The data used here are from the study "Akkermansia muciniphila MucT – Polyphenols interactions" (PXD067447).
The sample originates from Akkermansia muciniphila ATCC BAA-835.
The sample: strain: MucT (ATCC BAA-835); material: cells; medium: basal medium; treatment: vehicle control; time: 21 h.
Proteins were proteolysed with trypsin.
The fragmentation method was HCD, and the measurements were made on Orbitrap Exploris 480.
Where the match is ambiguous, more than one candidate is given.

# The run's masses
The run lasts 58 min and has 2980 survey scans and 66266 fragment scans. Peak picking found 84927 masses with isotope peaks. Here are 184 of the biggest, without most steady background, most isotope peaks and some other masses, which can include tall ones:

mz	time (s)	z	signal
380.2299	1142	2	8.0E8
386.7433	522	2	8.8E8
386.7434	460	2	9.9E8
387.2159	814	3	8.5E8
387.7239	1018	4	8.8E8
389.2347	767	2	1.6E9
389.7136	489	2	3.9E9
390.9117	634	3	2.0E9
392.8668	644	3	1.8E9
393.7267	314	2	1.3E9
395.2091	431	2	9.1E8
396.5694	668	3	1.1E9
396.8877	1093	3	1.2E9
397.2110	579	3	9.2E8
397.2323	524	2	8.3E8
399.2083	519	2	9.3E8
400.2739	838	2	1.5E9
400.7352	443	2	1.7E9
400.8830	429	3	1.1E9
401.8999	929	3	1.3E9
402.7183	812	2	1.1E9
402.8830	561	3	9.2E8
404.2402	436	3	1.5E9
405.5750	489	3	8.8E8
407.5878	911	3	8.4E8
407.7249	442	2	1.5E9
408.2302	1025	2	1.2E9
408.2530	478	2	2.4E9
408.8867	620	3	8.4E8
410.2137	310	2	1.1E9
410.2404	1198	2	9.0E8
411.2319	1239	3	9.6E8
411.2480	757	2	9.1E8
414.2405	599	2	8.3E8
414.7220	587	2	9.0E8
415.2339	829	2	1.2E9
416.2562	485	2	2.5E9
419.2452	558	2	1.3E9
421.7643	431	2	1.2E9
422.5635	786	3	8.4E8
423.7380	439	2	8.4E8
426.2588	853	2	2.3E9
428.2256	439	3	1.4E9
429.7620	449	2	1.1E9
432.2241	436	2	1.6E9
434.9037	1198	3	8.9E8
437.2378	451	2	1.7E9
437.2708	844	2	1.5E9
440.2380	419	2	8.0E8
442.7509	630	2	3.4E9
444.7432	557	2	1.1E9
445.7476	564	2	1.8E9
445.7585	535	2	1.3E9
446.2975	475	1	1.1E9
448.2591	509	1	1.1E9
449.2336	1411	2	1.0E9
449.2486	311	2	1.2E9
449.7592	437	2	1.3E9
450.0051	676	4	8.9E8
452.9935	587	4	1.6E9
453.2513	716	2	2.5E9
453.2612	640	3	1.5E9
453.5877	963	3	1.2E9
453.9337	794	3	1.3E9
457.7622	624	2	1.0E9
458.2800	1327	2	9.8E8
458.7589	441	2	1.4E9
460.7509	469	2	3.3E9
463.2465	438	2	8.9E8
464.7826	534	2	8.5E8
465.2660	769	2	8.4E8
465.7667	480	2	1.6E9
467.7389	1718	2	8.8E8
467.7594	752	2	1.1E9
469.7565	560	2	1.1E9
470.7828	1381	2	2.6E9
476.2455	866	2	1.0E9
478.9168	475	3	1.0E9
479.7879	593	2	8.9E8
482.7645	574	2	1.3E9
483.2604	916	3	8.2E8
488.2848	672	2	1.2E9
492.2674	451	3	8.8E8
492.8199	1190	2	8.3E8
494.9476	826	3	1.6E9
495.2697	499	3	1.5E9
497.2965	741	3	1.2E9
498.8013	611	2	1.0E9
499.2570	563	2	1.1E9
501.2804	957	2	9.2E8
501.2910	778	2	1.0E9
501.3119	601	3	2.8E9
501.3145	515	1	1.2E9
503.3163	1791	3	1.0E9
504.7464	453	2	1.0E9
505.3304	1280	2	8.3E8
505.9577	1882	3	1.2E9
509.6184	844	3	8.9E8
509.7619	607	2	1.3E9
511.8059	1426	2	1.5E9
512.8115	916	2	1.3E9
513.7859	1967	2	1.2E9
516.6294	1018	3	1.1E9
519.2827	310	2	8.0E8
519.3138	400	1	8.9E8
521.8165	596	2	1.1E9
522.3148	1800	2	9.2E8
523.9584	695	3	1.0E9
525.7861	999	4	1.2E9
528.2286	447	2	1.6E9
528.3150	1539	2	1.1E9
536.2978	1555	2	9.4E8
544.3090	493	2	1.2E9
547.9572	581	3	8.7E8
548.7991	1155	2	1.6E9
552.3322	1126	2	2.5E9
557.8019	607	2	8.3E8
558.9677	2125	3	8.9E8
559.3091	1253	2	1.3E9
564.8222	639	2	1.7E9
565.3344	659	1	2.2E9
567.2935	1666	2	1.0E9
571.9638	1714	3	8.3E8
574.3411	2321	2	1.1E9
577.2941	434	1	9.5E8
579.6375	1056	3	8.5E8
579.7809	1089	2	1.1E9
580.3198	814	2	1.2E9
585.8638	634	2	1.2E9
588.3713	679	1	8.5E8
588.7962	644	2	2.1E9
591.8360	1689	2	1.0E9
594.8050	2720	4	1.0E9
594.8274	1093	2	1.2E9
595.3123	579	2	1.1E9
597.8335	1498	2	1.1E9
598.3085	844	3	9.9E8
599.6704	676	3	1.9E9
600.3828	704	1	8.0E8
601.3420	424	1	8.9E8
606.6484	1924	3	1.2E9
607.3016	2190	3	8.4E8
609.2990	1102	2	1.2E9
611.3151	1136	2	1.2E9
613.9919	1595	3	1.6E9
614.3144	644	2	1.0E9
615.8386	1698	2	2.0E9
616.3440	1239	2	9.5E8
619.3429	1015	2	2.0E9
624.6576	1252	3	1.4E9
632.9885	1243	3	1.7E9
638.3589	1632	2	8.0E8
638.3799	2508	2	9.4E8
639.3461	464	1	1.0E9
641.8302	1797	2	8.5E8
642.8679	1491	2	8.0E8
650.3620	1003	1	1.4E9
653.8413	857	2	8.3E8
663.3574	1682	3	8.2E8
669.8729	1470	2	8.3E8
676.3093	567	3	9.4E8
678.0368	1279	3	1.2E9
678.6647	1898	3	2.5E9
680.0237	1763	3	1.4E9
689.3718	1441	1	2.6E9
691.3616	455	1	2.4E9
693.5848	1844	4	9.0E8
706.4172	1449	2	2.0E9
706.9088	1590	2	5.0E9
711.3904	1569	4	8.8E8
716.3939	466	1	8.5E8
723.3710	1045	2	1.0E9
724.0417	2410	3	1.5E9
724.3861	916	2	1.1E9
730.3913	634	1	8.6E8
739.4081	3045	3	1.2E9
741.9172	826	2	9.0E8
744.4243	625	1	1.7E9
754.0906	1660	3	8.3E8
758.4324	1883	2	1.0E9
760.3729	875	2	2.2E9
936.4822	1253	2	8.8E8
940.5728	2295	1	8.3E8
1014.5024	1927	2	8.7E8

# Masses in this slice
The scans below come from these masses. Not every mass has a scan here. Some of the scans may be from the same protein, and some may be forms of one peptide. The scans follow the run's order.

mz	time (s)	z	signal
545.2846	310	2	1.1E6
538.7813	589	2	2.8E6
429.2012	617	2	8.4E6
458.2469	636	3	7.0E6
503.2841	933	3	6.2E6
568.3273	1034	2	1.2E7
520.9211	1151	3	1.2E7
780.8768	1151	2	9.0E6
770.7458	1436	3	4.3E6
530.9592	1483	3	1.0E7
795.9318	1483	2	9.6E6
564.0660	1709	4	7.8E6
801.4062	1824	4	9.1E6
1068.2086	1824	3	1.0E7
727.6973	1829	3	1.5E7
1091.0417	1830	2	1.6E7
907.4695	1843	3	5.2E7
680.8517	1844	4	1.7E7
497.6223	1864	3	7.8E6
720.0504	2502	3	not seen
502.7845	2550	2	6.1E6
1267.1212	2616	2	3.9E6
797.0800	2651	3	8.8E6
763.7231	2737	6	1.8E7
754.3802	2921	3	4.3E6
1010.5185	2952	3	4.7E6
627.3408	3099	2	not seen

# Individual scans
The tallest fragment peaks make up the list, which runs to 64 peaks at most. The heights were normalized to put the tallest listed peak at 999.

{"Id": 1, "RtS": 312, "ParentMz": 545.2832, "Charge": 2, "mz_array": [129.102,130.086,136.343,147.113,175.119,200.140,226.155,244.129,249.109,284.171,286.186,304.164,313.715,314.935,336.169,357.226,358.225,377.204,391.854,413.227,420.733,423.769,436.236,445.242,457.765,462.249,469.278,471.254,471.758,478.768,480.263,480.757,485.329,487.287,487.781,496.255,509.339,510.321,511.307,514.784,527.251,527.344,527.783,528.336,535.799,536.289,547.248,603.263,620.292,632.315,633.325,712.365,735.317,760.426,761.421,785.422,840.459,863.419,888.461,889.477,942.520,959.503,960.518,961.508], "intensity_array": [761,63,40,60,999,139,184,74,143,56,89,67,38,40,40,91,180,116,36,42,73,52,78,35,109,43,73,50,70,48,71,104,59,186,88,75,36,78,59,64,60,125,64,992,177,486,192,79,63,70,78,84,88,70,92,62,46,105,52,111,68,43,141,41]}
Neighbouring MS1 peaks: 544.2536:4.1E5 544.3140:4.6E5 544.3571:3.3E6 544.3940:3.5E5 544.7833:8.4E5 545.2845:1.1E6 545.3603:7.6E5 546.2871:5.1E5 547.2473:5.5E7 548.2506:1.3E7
Sequence: unidentified

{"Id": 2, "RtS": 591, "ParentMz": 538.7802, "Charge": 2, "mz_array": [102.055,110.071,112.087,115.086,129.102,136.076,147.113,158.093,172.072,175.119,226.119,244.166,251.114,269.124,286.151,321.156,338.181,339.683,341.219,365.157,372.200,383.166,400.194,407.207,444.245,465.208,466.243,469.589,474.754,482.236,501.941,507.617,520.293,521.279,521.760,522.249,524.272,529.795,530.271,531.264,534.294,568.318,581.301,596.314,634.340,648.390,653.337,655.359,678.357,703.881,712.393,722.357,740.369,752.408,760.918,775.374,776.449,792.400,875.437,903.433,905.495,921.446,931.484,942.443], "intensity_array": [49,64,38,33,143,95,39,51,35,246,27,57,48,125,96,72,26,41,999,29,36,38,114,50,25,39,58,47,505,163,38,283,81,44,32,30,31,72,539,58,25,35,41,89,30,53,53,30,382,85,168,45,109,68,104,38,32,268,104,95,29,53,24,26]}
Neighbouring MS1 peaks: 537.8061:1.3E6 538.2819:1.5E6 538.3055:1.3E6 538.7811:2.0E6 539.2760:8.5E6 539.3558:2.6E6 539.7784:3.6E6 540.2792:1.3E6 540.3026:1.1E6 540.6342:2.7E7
Sequence: GNEQKLTMR
Reliability: 99%
Close rivals: -
Source protein: Outer membrane protein assembly factor BamA (Amuc_1053, B2UQZ4)
Peak identities:
102.055  imm E
112.087  imm R-NH3
158.093  y(1)-NH3+
172.072  b(2)+
175.119  y(1)+
407.207  y(3)+
444.245  y(7)-H2O++
520.293  y(4)+
530.271  precursor-NH3++
648.390  y(5)+
653.337  b(6)-NH3+
776.449  y(6)+
905.495  y(7)+
Likely interfering peptide: ERNPVGSYR [z=2] - b(2)+ 286.151, y(2)+ 338.181, b(3)+ 400.194, y(4)+ 482.236, b(5)+ 596.314, y(6)+ 678.357, b(7)+ 740.369, y(7)+ 792.400, b(8)+ 903.433

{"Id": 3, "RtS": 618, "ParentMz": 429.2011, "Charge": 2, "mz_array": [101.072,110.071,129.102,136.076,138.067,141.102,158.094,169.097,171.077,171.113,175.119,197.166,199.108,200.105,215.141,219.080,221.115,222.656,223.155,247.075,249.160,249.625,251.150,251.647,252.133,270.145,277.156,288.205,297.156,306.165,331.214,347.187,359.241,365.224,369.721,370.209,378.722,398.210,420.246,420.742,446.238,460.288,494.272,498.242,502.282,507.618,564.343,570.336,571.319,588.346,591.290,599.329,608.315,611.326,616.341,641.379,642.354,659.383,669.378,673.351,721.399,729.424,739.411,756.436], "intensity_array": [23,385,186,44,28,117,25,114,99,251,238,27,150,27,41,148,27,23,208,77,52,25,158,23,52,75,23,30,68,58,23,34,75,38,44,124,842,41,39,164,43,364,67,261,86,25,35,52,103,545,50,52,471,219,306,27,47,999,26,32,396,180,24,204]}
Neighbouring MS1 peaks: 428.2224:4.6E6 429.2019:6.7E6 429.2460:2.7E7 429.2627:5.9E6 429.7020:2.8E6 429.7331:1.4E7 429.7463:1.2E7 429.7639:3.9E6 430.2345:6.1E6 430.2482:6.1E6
Sequence: DMLGHER
Reliability: 90%
Close rivals: -
Source protein: Uncharacterized protein (Amuc_1988, B2UNT3)
Peak identities:
110.071  imm H
158.094  y(1)-NH3+
175.119  y(1)+
219.080  a(2)+
247.075  b(2)+
249.625  y(4)++
306.165  y(5)++
498.242  y(4)+
611.326  y(5)+
Likely interfering peptide: TPAQTALR [z=2] - b(2)+ 199.108, b(3)+ 270.145, y(2)+ 288.205, y(3)+ 359.241, y(4)+ 460.288, y(5)+ 588.346, y(6)+ 659.383, y(7)+ 756.436

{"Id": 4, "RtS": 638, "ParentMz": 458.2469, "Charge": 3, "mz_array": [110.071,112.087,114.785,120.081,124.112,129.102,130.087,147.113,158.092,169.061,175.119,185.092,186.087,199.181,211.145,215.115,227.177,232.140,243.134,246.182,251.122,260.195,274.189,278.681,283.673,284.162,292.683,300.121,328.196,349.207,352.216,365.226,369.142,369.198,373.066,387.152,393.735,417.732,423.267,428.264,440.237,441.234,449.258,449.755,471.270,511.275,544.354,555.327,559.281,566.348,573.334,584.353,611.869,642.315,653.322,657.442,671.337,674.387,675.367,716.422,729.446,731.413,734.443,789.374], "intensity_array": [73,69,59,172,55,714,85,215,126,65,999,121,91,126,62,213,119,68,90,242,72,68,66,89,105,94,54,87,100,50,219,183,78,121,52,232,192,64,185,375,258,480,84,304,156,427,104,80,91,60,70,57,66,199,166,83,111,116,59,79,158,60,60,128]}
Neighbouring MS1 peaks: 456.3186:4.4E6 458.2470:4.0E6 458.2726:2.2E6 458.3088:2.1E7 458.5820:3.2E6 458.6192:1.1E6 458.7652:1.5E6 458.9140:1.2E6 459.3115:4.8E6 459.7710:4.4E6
Sequence: ARDKIFMAAGHR
Reliability: 99%
Close rivals: -
Source protein: Uncharacterized protein (Amuc_1988, B2UNT3)
Peak identities:
110.071  imm H
112.087  imm R-NH3
120.081  imm F
158.092  y(1)-NH3+
175.119  y(1)+
283.673  b(5)-H2O++
284.162  b(5)-NH3++
292.683  b(5)++
369.198  y(3)+
440.237  y(4)+
471.270  b(4)+
511.275  y(5)+
566.348  b(5)-H2O+
584.353  b(5)+
642.315  y(6)+
731.413  b(6)+
789.374  y(7)+

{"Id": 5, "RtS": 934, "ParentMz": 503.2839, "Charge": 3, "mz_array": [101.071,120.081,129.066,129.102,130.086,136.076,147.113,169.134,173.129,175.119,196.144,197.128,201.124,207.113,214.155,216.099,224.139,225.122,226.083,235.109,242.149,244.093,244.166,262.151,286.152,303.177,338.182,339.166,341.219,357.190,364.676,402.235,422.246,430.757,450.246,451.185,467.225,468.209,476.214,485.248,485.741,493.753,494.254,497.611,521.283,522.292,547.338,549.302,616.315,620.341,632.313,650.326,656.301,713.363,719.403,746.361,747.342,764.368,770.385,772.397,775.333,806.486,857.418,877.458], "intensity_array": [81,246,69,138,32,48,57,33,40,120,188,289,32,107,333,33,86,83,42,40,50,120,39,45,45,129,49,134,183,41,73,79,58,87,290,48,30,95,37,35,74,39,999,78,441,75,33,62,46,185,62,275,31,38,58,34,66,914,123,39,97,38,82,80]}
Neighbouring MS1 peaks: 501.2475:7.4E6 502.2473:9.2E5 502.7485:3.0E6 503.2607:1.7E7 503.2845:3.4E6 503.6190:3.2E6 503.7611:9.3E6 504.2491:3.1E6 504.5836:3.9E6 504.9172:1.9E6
Sequence: RYKVNQVAFGPTK
Reliability: 90%
Close rivals: -
Source protein: Outer membrane protein assembly factor BamA (Amuc_1053, B2UQZ4)
Peak identities:
101.071  imm Q
120.081  imm F
129.102  y(1)-H2O+
130.086  y(1)-NH3+
136.076  imm Y
147.113  y(1)+
402.235  y(4)+
497.611  precursor-NH3+++
547.338  b(4)+
549.302  y(5)+
620.341  y(6)+
719.403  y(7)+
Likely interfering peptide: QINEAFQR [z=2] - y(1)+ 175.119, b(2)+ 242.149, y(2)+ 303.177, y(3)+ 450.246, y(4)+ 521.283, y(5)+ 650.326, y(6)+ 764.368, y(7)+ 877.458

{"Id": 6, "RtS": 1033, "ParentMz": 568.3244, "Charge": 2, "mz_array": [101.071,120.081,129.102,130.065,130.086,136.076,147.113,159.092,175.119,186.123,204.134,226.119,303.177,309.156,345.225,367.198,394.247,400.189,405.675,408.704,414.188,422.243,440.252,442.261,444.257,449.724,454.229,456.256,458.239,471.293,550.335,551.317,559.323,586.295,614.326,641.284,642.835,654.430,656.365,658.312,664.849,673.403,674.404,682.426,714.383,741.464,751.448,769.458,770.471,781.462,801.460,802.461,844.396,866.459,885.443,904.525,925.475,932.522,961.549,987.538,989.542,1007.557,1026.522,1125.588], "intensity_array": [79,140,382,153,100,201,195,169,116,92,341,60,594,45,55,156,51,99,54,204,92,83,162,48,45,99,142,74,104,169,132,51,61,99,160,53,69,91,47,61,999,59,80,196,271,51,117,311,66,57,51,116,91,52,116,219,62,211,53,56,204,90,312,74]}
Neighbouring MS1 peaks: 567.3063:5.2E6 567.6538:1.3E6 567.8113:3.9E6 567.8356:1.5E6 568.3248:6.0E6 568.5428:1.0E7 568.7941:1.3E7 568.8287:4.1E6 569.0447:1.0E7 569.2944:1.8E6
Sequence: LRGEIISYGK
Reliability: 90%
Close rivals: -
Source protein: Uncharacterized protein (Amuc_1988, B2UNT3)
Peak identities:
129.102  y(1)-H2O+
130.086  y(1)-NH3+
136.076  imm Y
147.113  y(1)+
186.123  y(2)-H2O+
204.134  y(2)+
367.198  y(3)+
454.229  y(4)+
456.256  b(4)+
559.323  precursor-H2O++
654.430  a(6)+
682.426  b(6)+
741.464  a(7)+
751.448  b(7)-H2O+
769.458  b(7)+
866.459  y(8)+
904.525  a(8)+
932.522  b(8)+
961.549  a(9)+
989.542  b(9)+
Likely interfering peptide: KDKDGNWVTSVRPTTPADQR [z=4] - y(1)+ 175.119, y(2)+ 303.177, y(5)+ 586.295, b(6)+ 658.312, b(7)+ 844.396, y(8)+ 885.443

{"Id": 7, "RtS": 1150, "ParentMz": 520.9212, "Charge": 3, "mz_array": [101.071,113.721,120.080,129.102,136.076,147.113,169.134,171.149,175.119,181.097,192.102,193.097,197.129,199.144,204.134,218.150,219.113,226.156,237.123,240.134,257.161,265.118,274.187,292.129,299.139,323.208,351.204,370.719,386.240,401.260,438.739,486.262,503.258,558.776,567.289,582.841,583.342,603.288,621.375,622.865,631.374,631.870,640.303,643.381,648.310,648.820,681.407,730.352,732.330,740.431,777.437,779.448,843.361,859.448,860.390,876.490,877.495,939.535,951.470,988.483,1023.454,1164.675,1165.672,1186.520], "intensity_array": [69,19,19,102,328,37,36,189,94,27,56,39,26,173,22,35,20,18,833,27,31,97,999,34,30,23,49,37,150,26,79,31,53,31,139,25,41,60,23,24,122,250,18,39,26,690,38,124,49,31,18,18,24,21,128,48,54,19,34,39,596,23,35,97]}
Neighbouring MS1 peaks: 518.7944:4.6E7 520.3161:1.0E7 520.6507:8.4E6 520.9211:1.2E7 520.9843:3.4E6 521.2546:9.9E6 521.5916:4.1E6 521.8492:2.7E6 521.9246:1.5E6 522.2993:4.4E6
Sequence: TYYQEARYPDVR
Reliability: 99%
Close rivals: -
Source protein: Outer membrane protein assembly factor BamA (Amuc_1053, B2UQZ4)
Peak identities:
101.071  imm Q
136.076  imm Y
175.119  y(1)+
237.123  a(2)+
257.161  y(2)-NH3+
265.118  b(2)+
274.187  y(2)+
292.129  int(YQ)
438.739  y(7)++
486.262  y(4)+
503.258  y(8)++
558.776  y(9)-NH3++
567.289  y(9)++
640.303  y(10)-NH3++
648.820  y(10)++
730.352  y(11)++
859.448  y(7)-NH3+
988.483  y(8)-NH3+
Likely interfering peptide: VVVPPKGAAPSAVPAAK [z=3] - y(1)+ 147.113, b(2)+ 199.144, y(2)+ 218.150, y(4)+ 386.240, y(7)+ 643.381, y(8)+ 740.431, y(13)+ 1164.675

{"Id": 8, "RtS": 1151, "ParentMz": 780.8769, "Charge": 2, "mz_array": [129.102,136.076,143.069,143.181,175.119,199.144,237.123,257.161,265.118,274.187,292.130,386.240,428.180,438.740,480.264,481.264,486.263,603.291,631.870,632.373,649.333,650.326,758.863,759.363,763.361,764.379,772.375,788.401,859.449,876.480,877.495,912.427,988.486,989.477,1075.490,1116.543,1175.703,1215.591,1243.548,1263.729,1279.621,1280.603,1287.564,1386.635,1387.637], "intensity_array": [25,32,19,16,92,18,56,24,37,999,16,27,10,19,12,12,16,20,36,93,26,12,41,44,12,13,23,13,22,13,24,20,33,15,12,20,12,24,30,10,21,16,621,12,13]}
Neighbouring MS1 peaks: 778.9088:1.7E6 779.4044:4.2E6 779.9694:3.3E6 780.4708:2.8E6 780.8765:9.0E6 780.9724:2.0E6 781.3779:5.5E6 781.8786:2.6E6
The same neutral mass as scan 7, in a different charge state and at about the same time. Shared peaks include scan 7's b(2)+, y(1)+, y(2)+, y(4)+ and y(7)++.
Sequence: TYYQEARYPDVR
Reliability: 99%
Close rivals: -
Source protein: Outer membrane protein assembly factor BamA (Amuc_1053, B2UQZ4)
Peak identities:
136.076  imm Y
175.119  y(1)+
237.123  a(2)+
257.161  y(2)-NH3+
265.118  b(2)+
274.187  y(2)+
292.130  int(YQ)
428.180  b(3)+
438.740  y(7)++
486.263  y(4)+
649.333  y(5)+
772.375  precursor-NH3++
788.401  y(6)-NH3+
859.449  y(7)-NH3+
876.480  y(7)+
912.427  b(7)+
988.486  y(8)-NH3+
1075.490  b(8)+
1116.543  y(9)-NH3+
1279.621  y(10)-NH3+
1287.564  b(10)+
1386.635  b(11)+
1387.637  b(11)+ M+1

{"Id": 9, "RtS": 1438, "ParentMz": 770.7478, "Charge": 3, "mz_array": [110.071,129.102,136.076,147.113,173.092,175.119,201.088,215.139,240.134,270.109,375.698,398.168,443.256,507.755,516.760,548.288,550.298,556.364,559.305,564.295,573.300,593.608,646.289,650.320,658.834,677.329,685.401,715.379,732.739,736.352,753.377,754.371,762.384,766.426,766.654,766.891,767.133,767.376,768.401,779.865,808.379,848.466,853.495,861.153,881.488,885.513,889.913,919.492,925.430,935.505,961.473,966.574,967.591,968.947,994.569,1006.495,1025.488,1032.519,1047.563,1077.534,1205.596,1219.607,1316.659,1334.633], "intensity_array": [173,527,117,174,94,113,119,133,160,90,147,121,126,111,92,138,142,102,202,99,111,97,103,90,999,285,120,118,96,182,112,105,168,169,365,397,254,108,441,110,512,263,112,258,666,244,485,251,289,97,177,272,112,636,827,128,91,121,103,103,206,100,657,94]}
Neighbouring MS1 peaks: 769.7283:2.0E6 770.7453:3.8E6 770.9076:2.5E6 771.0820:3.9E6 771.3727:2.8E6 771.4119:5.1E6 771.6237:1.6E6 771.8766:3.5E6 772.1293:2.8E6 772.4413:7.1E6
Sequence: RELGPGTGLLPGDQAYEGRPVK
Reliability: 90%
Close rivals: -
Source protein: Outer membrane protein assembly factor BamA (Amuc_1053, B2UQZ4)
Peak identities:
129.102  y(1)-H2O+
136.076  imm Y
147.113  y(1)+
270.109  int(PGD)
375.698  b(8)-H2O++
398.168  int(PGDQ)
556.364  y(5)+
650.320  y(12)-NH3++
658.834  y(12)++
685.401  y(6)+
715.379  y(13)++
768.401  b(8)+
848.466  y(7)+
853.495  a(9)+
881.488  b(9)+
919.492  y(8)+
966.574  a(10)+
994.569  b(10)+
1047.563  y(9)+
1219.607  y(11)+
1316.659  y(12)+

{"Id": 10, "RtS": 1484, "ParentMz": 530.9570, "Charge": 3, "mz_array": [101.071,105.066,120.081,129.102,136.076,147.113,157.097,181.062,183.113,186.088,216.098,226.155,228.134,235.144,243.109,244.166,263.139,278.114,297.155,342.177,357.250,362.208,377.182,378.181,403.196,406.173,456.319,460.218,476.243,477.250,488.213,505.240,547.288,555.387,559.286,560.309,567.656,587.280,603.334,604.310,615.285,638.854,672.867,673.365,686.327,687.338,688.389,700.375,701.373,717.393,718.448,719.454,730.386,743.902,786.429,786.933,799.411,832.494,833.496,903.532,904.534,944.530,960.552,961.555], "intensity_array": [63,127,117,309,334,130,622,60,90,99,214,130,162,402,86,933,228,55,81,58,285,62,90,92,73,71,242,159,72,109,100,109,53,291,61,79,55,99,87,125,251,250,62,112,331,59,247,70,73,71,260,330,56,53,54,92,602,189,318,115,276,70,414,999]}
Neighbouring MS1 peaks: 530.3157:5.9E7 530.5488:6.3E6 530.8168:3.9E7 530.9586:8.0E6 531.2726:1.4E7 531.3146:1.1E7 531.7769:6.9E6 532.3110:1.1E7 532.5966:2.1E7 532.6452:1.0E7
Sequence: SQVAGFRLNTLQEK
Reliability: 90%
Close rivals: -
Source protein: Uncharacterized protein (Amuc_1988, B2UNT3)
Peak identities:
101.071  imm Q
120.081  imm F
129.102  y(1)-H2O+
147.113  y(1)+
216.098  b(2)+
297.155  b(3)-H2O+
603.334  y(10)++
638.854  y(11)++
688.389  y(12)++
743.902  y(13)-NH3++
Likely interfering peptide: VGANYVVLPK [z=2] - b(2)+ 157.097, b(3)+ 228.134, y(2)+ 244.166, b(4)+ 342.177, y(3)+ 357.250, y(4)+ 456.319, b(5)+ 505.240, y(5)+ 555.387, b(6)+ 604.310, y(6)+ 718.448, y(7)+ 832.494, y(8)+ 903.532, y(9)+ 960.552

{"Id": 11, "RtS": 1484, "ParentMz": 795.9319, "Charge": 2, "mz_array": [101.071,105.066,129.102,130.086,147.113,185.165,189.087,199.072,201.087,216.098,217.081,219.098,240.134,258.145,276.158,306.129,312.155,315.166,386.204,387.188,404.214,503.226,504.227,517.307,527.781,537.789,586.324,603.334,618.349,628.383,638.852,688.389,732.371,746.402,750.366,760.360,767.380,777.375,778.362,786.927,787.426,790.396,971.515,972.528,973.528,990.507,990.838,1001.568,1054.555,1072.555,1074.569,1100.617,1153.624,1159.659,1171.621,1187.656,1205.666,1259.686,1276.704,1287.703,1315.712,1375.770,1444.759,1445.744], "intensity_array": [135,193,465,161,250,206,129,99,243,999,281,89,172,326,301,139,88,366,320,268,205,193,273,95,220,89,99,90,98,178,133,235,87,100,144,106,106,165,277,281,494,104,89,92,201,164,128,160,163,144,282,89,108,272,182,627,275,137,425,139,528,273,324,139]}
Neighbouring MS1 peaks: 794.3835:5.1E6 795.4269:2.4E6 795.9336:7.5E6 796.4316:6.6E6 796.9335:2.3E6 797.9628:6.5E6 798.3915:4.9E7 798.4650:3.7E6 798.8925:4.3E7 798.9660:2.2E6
Same neutral mass as scan 10, at another charge and at about the same time. Shared peaks include scan 10's b(2)+, y(1)+, y(10)++, y(11)++ and y(12)++.
Sequence: SQVAGFRLNTLQEK
Reliability: 99%
Close rivals: -
Source protein: Uncharacterized protein (Amuc_1988, B2UNT3)
Peak identities:
101.071  imm Q
129.102  y(1)-H2O+
130.086  y(1)-NH3+
147.113  y(1)+
199.072  b(2)-NH3+
216.098  b(2)+
258.145  y(2)-H2O+
276.158  y(2)+
315.166  b(3)+
386.204  b(4)+
387.188  y(3)-NH3+
404.214  y(3)+
537.789  b(10)++
603.334  y(10)++
618.349  y(5)+
638.852  y(11)++
688.389  y(12)++
746.402  b(7)+
786.927  precursor-H2O++
787.426  precursor-NH3++
973.528  b(9)+
1001.568  y(8)+
1074.569  b(10)+
1159.659  a(11)+
1187.656  b(11)+
1205.666  y(10)+
1259.686  y(11)-NH3+
1276.704  y(11)+
1315.712  b(12)+
1375.770  y(12)+
1444.759  b(13)+

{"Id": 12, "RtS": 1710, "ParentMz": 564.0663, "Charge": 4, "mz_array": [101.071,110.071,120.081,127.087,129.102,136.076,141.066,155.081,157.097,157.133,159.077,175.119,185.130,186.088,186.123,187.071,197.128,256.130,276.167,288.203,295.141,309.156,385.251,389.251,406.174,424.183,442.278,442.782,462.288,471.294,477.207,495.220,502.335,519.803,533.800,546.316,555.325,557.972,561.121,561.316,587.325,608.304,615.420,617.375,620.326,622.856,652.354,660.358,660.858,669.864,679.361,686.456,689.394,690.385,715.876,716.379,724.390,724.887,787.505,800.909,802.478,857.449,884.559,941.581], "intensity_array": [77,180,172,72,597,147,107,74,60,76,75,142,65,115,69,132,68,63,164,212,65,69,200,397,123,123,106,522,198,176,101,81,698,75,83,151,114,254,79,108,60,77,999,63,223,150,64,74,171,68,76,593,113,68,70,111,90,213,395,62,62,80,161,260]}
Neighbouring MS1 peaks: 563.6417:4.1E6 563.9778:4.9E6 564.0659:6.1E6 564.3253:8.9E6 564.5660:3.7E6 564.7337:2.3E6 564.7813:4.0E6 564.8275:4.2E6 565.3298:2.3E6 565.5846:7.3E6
Sequence: ANIIKIDFVGNEHISAKDLR
Reliability: 99%
Close rivals: -
Source protein: Outer membrane protein assembly factor BamA (Amuc_1053, B2UQZ4)
Peak identities:
110.071  imm H
120.081  imm F
175.119  y(1)+
186.088  b(2)+
288.203  y(2)+
620.326  y(11)++
660.858  y(12)-H2O++
669.864  y(12)++
689.394  y(6)+
800.909  y(14)++
802.478  y(7)+
857.449  y(15)++
Likely interfering peptide: ADGPTALILTR [z=2] - b(2)+ 187.071, y(2)+ 276.167, y(3)+ 389.251, y(4)+ 502.335, y(5)+ 615.420, y(6)+ 686.456, y(7)+ 787.505, y(8)+ 884.559, y(9)+ 941.581

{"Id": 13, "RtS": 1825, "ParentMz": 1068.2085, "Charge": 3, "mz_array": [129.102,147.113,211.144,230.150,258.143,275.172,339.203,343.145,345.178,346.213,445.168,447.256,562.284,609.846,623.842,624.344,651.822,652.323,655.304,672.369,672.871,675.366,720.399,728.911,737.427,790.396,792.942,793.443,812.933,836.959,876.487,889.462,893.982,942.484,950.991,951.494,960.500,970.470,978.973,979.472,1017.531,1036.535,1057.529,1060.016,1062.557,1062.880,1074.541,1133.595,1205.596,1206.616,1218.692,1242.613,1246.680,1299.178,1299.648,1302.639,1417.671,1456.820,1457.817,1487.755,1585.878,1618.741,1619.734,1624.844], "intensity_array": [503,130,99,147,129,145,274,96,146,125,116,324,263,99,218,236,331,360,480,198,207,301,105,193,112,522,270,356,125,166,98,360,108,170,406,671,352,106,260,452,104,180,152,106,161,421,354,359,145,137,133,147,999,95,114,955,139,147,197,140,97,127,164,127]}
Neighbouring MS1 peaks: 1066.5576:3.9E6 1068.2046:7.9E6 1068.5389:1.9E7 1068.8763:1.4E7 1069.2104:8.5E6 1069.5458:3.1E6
Sequence: TKDYVIRQELPLQSNDPMNAVDLDTAQK
Reliability: 99%
Close rivals: -
Source protein: Outer membrane protein assembly factor BamA (Amuc_1053, B2UQZ4)
Peak identities:
129.102  y(1)-H2O+
147.113  y(1)+
211.144  int(LP)
230.150  b(2)+
258.143  y(2)-NH3+
275.172  y(2)+
339.203  int(PLQ)
343.145  int(PMN)
345.178  b(3)+
445.168  int(QSND)
447.256  y(4)+
562.284  y(5)+
623.842  b(10)++
624.344  b(10)++ M+1
651.822  y(12)++
652.323  y(12)++ M+1
655.304  int(PLQSND)
672.369  b(11)++
672.871  b(11)++ M+1
675.366  y(6)+
720.399  b(6)+
728.911  b(12)++
790.396  y(7)+
792.942  b(13)++
793.443  b(13)++ M+1
876.487  b(7)+
889.462  y(8)+
942.484  y(9)-H2O+
950.991  b(16)++
951.494  b(16)++ M+1
960.500  y(9)+
978.973  y(18)++
979.472  y(18)++ M+1
1074.541  y(10)+
1133.595  b(9)+
1218.692  a(10)+
1246.680  b(10)+
1302.639  y(12)+
1417.671  y(13)+
1456.820  b(12)+
1457.817  b(12)+ M+1
1618.741  y(15)+
1619.734  y(15)+ M+1

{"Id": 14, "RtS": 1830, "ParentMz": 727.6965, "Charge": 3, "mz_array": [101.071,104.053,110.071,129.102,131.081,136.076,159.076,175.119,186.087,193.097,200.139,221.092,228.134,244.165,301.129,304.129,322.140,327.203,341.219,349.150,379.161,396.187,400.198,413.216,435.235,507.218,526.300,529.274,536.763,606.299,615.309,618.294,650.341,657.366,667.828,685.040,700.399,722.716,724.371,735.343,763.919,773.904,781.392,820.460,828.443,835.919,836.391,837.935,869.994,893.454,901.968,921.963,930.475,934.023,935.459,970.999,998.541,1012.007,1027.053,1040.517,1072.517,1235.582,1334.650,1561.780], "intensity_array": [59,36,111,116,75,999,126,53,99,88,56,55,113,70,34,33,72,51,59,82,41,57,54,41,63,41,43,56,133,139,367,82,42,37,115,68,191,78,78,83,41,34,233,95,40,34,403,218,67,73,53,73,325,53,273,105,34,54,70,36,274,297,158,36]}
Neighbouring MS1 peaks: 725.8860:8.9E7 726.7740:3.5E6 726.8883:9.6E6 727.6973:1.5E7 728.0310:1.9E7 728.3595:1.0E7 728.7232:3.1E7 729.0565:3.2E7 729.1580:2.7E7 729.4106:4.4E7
Sequence: TGYGQINIVYHVTEGNPYR
Reliability: 99%
Close rivals: -
Source protein: Outer membrane protein assembly factor BamA (Amuc_1053, B2UQZ4)
Peak identities:
101.071  imm Q
110.071  imm H
131.081  a(2)+
136.076  imm Y
159.076  b(2)+
175.119  y(1)+
186.087  int(GQ)
193.097  int(GY-CO)
200.139  int(IN-CO)
221.092  int(GY)
228.134  int(IN)
301.129  int(YH)
304.129  b(3)-H2O+
322.140  b(3)+
327.203  int(NIV)
341.219  int(INI)
349.150  int(YGQ)
379.161  b(4)+
400.198  int(VYH)
413.216  int(GQIN)
435.235  y(3)+
507.218  b(5)+
536.763  y(9)++
606.299  y(5)+
618.294  y(10)++
667.828  y(11)++
724.371  y(12)++
735.343  y(6)+
781.392  y(13)++
836.391  y(7)+
837.935  y(14)++
893.454  y(15)-NH3++
901.968  y(15)++
921.963  y(16)-NH3++
930.475  y(16)++
935.459  y(8)+
1012.007  y(17)++
1040.517  y(18)++
1072.517  y(9)+
1235.582  y(10)+
1334.650  y(11)+
1561.780  y(13)+

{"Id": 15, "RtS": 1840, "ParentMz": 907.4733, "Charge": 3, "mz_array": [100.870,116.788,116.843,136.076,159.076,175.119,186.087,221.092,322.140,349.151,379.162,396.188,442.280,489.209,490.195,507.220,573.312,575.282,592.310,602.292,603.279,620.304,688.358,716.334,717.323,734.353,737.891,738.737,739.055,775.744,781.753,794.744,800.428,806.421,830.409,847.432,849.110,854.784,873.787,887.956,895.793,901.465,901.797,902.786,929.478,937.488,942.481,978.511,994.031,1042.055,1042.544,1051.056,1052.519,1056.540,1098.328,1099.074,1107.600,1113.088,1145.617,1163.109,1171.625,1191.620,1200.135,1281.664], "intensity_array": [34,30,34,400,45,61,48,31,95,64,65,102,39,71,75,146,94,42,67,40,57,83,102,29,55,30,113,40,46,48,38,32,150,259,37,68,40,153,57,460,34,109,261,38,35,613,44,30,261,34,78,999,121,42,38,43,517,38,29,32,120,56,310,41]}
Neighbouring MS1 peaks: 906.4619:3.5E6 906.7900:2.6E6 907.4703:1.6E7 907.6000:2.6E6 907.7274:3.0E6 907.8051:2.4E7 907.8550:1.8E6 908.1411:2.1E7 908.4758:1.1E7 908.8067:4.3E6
Relative to scan 14, this peptide measures about 539.33 Da heavier. Shared peaks include scan 14's b(2)+, b(3)+, b(4)+, b(5)+ and y(1)+. Moved by the same mass, divided by the ion's charge: that scan's y(5)+ to 1145.617 (y(10)+ here), y(9)++ to 806.421 (y(14)++ here), y(10)++ to 887.956 (y(15)++ here), y(11)++ to 937.488 (y(16)++ here), y(12)++ to 994.031 (y(17)++ here).
Sequence: TGYGQINIVYHVTEGNPYRVGNIR
Reliability: 99%
Close rivals: -
Source protein: Outer membrane protein assembly factor BamA (Amuc_1053, B2UQZ4)
Peak identities:
136.076  imm Y
159.076  b(2)+
175.119  y(1)+
186.087  int(GQ)
221.092  int(GY)
322.140  b(3)+
349.151  int(YGQ)
379.162  b(4)+
489.209  b(5)-H2O+
490.195  b(5)-NH3+
507.220  b(5)+
573.312  y(10)++
592.310  a(6)+
602.292  b(6)-H2O+
603.279  b(6)-NH3+
620.304  b(6)+
688.358  y(12)++
716.334  b(7)-H2O+
717.323  b(7)-NH3+
734.353  b(7)+
737.891  y(13)++
800.428  y(21)+++
806.421  y(14)++
830.409  b(8)-NH3+
847.432  b(8)+
854.784  y(22)+++
873.787  y(23)+++
887.956  y(15)++
901.465  precursor-H2O+++
901.797  precursor-NH3+++
929.478  b(9)-NH3+
937.488  y(16)++
994.031  y(17)++
1042.055  y(18)-H2O++
1042.544  y(18)-NH3++
1051.056  y(18)++
1099.074  y(19)-NH3++
1107.600  y(19)++
1145.617  y(10)+
1163.109  y(20)-NH3++
1171.625  y(20)++
1191.620  y(21)-NH3++
1200.135  y(21)++
1281.664  y(22)++

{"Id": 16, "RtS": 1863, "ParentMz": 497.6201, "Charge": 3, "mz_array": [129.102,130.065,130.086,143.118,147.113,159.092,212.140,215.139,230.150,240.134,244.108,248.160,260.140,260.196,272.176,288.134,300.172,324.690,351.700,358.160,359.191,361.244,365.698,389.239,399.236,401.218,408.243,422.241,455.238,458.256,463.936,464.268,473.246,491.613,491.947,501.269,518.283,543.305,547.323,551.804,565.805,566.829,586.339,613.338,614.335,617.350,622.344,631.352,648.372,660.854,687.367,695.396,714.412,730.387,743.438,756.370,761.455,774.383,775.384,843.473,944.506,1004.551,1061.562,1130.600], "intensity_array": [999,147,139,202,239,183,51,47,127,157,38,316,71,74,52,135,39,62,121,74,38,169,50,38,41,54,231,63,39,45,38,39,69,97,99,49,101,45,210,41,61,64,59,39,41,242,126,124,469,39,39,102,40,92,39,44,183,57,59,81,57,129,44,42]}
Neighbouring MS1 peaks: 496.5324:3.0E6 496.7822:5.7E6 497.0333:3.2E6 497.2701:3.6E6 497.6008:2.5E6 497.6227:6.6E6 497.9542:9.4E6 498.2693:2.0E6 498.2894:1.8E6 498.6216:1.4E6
Sequence: TKEKGWLTWITK
Reliability: 99%
Close rivals: -
Source protein: Outer membrane protein assembly factor BamA (Amuc_1053, B2UQZ4)
Peak identities:
129.102  y(1)-H2O+
130.086  y(1)-NH3+
147.113  y(1)+
159.092  imm W
212.140  b(2)-H2O+
215.139  int(LT)
230.150  b(2)+
244.108  int(GW)
248.160  y(2)+
260.140  int(TW-CO)
272.176  int(WL-CO)
288.134  int(TW)
300.172  int(WL)
324.690  y(5)++
359.191  b(3)+
361.244  y(3)+
365.698  b(6)++
401.218  int(WLT)
422.241  b(7)++
463.936  y(11)+++
464.268  y(11)+++ M+1
491.613  precursor-H2O+++
491.947  precursor-NH3+++
547.323  y(4)+
565.805  b(9)++
566.829  y(9)++
613.338  b(10)-H2O++
622.344  b(10)++
631.352  y(10)++
648.372  y(5)+
695.396  y(11)++
730.387  b(6)+
743.438  y(6)-H2O+
761.455  y(6)+
843.473  b(7)+
1004.551  y(8)+
1130.600  b(9)+
Likely interfering peptide: GIMKAADSVVEELK [z=3] - y(2)+ 260.196, y(3)+ 389.239, y(4)+ 518.283, y(5)+ 617.350, b(8)+ 774.383

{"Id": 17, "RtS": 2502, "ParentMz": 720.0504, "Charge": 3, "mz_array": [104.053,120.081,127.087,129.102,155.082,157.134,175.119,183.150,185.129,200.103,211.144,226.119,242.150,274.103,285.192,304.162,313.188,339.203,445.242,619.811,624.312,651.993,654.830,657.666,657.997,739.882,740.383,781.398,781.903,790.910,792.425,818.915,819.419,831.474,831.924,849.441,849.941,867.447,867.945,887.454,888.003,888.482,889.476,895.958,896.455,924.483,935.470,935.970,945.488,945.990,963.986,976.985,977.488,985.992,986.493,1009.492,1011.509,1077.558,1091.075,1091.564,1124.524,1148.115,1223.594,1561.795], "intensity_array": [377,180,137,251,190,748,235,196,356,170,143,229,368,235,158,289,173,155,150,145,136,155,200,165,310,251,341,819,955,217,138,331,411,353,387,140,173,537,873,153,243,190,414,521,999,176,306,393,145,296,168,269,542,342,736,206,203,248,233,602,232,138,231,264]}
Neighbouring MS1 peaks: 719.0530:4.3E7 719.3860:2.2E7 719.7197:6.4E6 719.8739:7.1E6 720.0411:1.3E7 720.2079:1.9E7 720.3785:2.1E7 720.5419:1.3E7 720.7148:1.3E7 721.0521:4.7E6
Sequence: no reliable match

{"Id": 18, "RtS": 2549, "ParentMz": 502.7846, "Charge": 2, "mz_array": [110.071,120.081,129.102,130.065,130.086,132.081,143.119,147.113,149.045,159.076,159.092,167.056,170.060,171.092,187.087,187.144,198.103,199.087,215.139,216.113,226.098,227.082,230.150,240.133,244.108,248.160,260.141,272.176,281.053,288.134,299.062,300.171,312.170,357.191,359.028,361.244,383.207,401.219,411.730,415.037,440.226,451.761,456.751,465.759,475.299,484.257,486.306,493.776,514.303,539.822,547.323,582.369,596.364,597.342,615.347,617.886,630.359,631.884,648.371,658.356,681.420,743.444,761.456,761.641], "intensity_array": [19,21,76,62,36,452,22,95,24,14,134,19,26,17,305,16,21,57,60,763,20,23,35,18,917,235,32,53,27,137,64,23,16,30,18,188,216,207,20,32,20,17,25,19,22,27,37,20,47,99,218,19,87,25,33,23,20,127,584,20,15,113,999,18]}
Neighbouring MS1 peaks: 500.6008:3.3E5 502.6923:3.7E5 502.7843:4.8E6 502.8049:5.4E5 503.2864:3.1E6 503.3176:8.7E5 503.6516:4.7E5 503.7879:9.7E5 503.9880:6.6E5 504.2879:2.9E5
Against scan 16, this peptide measures about 486.28 Da lighter. Recurring here: that scan's y(1)+, y(2)+, y(3)+, y(4)+, y(5)+ and y(6)+. Moved by the same mass: scan 16's b(6)+ to 244.108 (b(2)+ here), b(7)+ to 357.191 (b(3)+ here).
Sequence: GWLTWITK
Reliability: 99%
Close rivals: -
Source protein: Outer membrane protein assembly factor BamA (Amuc_1053, B2UQZ4)
Peak identities:
129.102  y(1)-H2O+
130.086  y(1)-NH3+
147.113  y(1)+
159.092  imm W
187.144  int(LT-CO)
215.139  int(LT)
216.113  a(2)+
226.098  b(2)-H2O+
230.150  y(2)-H2O+
244.108  b(2)+
248.160  y(2)+
260.141  int(TW-CO)
272.176  int(WL-CO)
288.134  int(TW)
300.171  int(WL)
357.191  b(3)+
361.244  y(3)+
383.207  int(WLT-H2O)
401.219  int(WLT)
440.226  b(4)-H2O+
465.759  y(7)-NH3++
493.776  precursor-H2O++
514.303  int(LTWI)
547.323  y(4)+
630.359  y(5)-H2O+
648.371  y(5)+
743.444  y(6)-H2O+
761.456  y(6)+

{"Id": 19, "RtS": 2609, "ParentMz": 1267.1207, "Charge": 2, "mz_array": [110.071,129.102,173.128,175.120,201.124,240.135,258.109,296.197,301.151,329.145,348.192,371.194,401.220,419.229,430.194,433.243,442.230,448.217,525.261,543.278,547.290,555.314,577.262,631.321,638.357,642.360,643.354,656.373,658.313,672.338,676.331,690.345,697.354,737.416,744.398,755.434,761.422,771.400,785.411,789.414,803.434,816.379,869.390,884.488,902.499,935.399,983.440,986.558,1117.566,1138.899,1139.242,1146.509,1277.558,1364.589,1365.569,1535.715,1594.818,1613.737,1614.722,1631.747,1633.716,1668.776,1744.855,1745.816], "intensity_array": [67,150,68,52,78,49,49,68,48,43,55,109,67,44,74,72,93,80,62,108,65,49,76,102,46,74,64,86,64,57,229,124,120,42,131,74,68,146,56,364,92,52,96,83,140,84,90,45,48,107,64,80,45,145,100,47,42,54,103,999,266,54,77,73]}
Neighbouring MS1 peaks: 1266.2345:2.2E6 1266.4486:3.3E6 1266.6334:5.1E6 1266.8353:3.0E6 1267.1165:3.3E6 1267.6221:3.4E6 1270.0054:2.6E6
Sequence: VFTAQELIPGLSMYNGDTYSAQK
Reliability: 99%
Close rivals: -
Source protein: Outer membrane protein assembly factor BamA (Amuc_1053, B2UQZ4)
Peak identities:
129.102  y(1)-H2O+
173.128  int(LS-CO)
201.124  int(LS)
258.109  int(QE)
301.151  int(TAQ)
329.145  int(AQE)
348.192  b(3)+
371.194  int(QEL)
401.220  b(4)-H2O+
419.229  b(4)+
430.194  int(TAQE)
433.243  y(4)+
442.230  int(AQEL)
448.217  int(FTAQ)
547.290  b(5)+
658.313  b(6)-H2O+
676.331  b(6)+
697.354  y(6)+
761.422  a(7)+
771.400  b(7)-H2O+
789.414  b(7)+
816.379  y(15)++
869.390  y(8)+
884.488  b(8)-H2O+
902.499  b(8)+
983.440  y(9)+
1146.509  y(10)+
1277.558  y(11)+
1364.589  y(12)+
1613.737  y(15)-H2O+
1614.722  y(15)-NH3+
1631.747  y(15)+
1744.855  y(16)+

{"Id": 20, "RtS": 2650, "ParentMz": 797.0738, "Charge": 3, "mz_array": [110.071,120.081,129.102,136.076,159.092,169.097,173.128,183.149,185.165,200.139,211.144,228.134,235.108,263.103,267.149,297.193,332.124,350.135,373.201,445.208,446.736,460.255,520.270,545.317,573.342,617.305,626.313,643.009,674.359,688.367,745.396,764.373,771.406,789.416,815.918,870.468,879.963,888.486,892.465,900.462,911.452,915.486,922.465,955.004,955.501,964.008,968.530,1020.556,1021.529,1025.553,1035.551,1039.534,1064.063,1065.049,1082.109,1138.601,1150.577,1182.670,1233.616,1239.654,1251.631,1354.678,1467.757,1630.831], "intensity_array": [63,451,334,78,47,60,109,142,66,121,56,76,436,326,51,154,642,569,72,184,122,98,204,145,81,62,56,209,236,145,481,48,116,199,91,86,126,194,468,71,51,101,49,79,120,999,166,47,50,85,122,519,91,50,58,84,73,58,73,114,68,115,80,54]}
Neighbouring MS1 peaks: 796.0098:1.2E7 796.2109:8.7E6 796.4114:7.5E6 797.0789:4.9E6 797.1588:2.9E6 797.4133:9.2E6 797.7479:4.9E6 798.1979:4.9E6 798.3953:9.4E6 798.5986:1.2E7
Sequence: DFSIPAKYLDTVFFAEQNRK
Reliability: 90%
Close rivals: -
Source protein: Uncharacterized protein (Amuc_1988, B2UNT3)
Peak identities:
120.081  imm F
129.102  y(1)-H2O+
136.076  imm Y
169.097  int(PA)
183.149  int(IP-CO)
200.139  int(AK)
211.144  int(IP)
235.108  a(2)+
263.103  b(2)+
297.193  int(PAK)
332.124  b(3)-H2O+
350.135  b(3)+
373.201  y(6)++
445.208  b(4)-H2O+
446.736  y(7)++
460.255  int(PAKY)
520.270  y(8)++
545.317  y(4)+
573.342  int(PAKYL)
626.313  b(11)++
674.359  y(5)+
688.367  int(PAKYLD)
745.396  y(6)+
815.918  y(13)++
879.963  y(14)++
892.465  y(7)+
915.486  y(15)++
922.465  b(8)+
955.004  y(16)-H2O++
955.501  y(16)-NH3++
964.008  y(16)++
1020.556  y(17)++
1021.529  y(8)-H2O+
1035.551  b(9)+
1039.534  y(8)+
1064.063  y(18)++
1138.601  y(9)+
1150.577  b(10)+
1233.616  b(11)-H2O+
1239.654  y(10)+
1251.631  b(11)+
1354.678  y(11)+
1467.757  y(12)+
1630.831  y(13)+

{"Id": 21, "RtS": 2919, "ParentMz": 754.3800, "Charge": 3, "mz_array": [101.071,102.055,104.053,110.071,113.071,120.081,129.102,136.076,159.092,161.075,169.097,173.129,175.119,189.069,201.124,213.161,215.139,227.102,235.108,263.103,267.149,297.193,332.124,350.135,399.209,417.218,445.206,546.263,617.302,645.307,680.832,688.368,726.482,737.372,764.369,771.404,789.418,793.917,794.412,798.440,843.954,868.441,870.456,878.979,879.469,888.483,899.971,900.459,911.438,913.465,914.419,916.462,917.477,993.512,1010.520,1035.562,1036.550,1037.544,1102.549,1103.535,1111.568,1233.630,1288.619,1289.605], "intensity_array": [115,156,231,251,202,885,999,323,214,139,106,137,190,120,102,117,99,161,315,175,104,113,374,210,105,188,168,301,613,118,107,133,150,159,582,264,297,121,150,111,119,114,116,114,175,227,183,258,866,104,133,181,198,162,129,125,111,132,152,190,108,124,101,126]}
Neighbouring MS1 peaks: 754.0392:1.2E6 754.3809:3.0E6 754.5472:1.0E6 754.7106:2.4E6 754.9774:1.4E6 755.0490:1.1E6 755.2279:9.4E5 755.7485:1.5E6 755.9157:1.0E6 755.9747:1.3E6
Against scan 20, this peptide measures about 128.08 Da lighter. The peaks in common include that scan's b(2)+, b(3)+ and b(9)+. Moved by the same mass, divided by the ion's charge: that scan's y(6)+ to 617.302 (y(5)+ here), y(7)+ to 764.369 (y(6)+ here), y(8)+ to 911.438 (y(7)+ here), y(16)++ to 899.971 (y(15)++ here).
Sequence: DFSIPAKYLDTVFFAEQNR
Reliability: 99%
Close rivals: -
Source protein: Uncharacterized protein (Amuc_1988, B2UNT3)
Peak identities:
101.071  imm Q
102.055  imm E
120.081  imm F
136.076  imm Y
169.097  int(PA)
173.129  int(SI-CO)
175.119  y(1)+
201.124  int(SI)
235.108  a(2)+
263.103  b(2)+
297.193  int(PAK)
332.124  b(3)-H2O+
350.135  b(3)+
399.209  y(3)-H2O+
417.218  y(3)+
445.206  b(4)-H2O+
546.263  y(4)+
617.302  y(5)+
688.368  int(PAKYLD)
764.369  y(6)+
899.971  y(15)++
911.438  y(7)+
1035.562  b(9)+
1233.630  b(11)-H2O+

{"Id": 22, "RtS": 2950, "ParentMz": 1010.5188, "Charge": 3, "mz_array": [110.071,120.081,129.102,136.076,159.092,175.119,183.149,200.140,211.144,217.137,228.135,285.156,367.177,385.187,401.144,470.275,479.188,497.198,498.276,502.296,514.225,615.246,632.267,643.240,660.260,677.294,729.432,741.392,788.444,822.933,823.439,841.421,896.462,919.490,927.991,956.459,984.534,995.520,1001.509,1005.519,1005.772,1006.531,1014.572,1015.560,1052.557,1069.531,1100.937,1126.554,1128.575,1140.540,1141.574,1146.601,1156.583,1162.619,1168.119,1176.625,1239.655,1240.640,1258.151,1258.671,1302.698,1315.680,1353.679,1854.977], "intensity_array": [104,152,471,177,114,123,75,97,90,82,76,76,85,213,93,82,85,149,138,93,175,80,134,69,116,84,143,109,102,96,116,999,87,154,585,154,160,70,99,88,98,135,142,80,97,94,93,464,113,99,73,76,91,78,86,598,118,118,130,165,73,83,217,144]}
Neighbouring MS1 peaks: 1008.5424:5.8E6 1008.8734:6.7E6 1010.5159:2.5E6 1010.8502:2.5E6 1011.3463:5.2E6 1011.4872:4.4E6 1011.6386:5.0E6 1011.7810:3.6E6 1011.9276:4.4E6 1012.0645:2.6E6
Sequence: LGNNDYPTWIPLYKNIGLDPSSFTFR selected as M+1
Reliability: 99%
Close rivals: -
Source protein: Uncharacterized protein (Amuc_1988, B2UNT3)
Peak identities:
120.081  imm F
136.076  imm Y
159.092  imm W
175.119  y(1)+
183.149  int(IP-CO)
200.140  int(NI-CO)
211.144  int(IP)
228.135  int(NI)
285.156  b(3)+
367.177  int(PTW-H2O)
385.187  int(PTW)
401.144  int(GNND)
497.198  b(5)-NH3+
514.225  b(5)+
660.260  b(6)-NH3+
677.294  b(6)+
729.432  int(PLYKNI)
741.392  y(13)++
841.421  y(7)+
927.991  y(16)++
984.534  y(17)++
1069.531  y(9)+
1126.554  y(10)+
1168.119  y(20)-NH3++
1176.625  y(20)++
1258.151  y(21)++
1315.680  y(22)++
1353.679  y(12)+
1854.977  y(16)+

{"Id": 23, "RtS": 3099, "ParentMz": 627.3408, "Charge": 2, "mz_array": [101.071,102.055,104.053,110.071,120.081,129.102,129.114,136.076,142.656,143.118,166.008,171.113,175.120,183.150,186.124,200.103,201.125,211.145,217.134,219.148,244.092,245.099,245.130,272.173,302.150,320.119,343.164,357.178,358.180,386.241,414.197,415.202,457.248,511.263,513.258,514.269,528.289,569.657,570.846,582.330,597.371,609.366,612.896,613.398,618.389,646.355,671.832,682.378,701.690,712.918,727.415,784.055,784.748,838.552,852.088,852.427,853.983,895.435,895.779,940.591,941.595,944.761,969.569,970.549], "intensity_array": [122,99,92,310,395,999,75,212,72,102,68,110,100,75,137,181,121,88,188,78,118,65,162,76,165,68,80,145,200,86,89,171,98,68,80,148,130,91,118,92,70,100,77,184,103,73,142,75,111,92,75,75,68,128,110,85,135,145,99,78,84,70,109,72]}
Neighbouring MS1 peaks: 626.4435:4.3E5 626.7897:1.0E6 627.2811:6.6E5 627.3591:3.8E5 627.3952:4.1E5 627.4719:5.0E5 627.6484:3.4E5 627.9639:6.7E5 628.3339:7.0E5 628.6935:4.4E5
Sequence: no reliable match

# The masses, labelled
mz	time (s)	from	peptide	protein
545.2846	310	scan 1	not assigned	-
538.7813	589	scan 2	GNEQKLTMR	Outer membrane protein assembly factor BamA (B2UQZ4)
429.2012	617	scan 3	DMLGHER	Uncharacterized protein (B2UNT3)
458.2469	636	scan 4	ARDKIFMAAGHR	Uncharacterized protein (B2UNT3)
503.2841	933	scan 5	RYKVNQVAFGPTK	Outer membrane protein assembly factor BamA (B2UQZ4)
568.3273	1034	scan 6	LRGEIISYGK	Uncharacterized protein (B2UNT3)
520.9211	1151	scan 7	TYYQEARYPDVR	Outer membrane protein assembly factor BamA (B2UQZ4)
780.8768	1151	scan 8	TYYQEARYPDVR	Outer membrane protein assembly factor BamA (B2UQZ4)
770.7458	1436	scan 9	RELGPGTGLLPGDQAYEGRPVK	Outer membrane protein assembly factor BamA (B2UQZ4)
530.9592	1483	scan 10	SQVAGFRLNTLQEK	Uncharacterized protein (B2UNT3)
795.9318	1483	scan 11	SQVAGFRLNTLQEK	Uncharacterized protein (B2UNT3)
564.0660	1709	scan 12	ANIIKIDFVGNEHISAKDLR	Outer membrane protein assembly factor BamA (B2UQZ4)
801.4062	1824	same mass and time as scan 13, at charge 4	TKDYVIRQELPLQSNDPMNAVDLDTAQK	Outer membrane protein assembly factor BamA (B2UQZ4)
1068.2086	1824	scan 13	TKDYVIRQELPLQSNDPMNAVDLDTAQK	Outer membrane protein assembly factor BamA (B2UQZ4)
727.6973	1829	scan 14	TGYGQINIVYHVTEGNPYR	Outer membrane protein assembly factor BamA (B2UQZ4)
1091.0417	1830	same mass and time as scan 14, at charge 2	TGYGQINIVYHVTEGNPYR	Outer membrane protein assembly factor BamA (B2UQZ4)
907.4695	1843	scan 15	TGYGQINIVYHVTEGNPYRVGNIR	Outer membrane protein assembly factor BamA (B2UQZ4)
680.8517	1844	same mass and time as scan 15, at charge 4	TGYGQINIVYHVTEGNPYRVGNIR	Outer membrane protein assembly factor BamA (B2UQZ4)
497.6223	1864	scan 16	TKEKGWLTWITK	Outer membrane protein assembly factor BamA (B2UQZ4)
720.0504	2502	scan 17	not assigned	-
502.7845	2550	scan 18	GWLTWITK	Outer membrane protein assembly factor BamA (B2UQZ4)
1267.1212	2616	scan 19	VFTAQELIPGLSMYNGDTYSAQK	Outer membrane protein assembly factor BamA (B2UQZ4)
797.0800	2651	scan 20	DFSIPAKYLDTVFFAEQNRK	Uncharacterized protein (B2UNT3)
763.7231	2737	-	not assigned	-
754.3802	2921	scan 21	DFSIPAKYLDTVFFAEQNR	Uncharacterized protein (B2UNT3)
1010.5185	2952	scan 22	LGNNDYPTWIPLYKNIGLDPSSFTFR selected as M+1	Uncharacterized protein (B2UNT3)
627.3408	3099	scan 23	not assigned	-

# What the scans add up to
- Scans 2, 5, 7, 8, 9, 12, 13, 14, 15, 16, 18 and 19: 11 peptides of Outer membrane protein assembly factor BamA (Amuc_1053, B2UQZ4). These scans cover residues 43-64, 181-192, 218-237, 242-253, 294-302, 310-345, 380-403 and 410-437 of its 807 residues.
- Scans 3, 4, 6, 10, 11, 20, 21 and 22: 7 peptides of Uncharacterized protein (Amuc_1988, B2UNT3). These scans cover residues 35-44, 80-91, 110-116, 121-134, 182-207 and 397-416 of its 480 residues.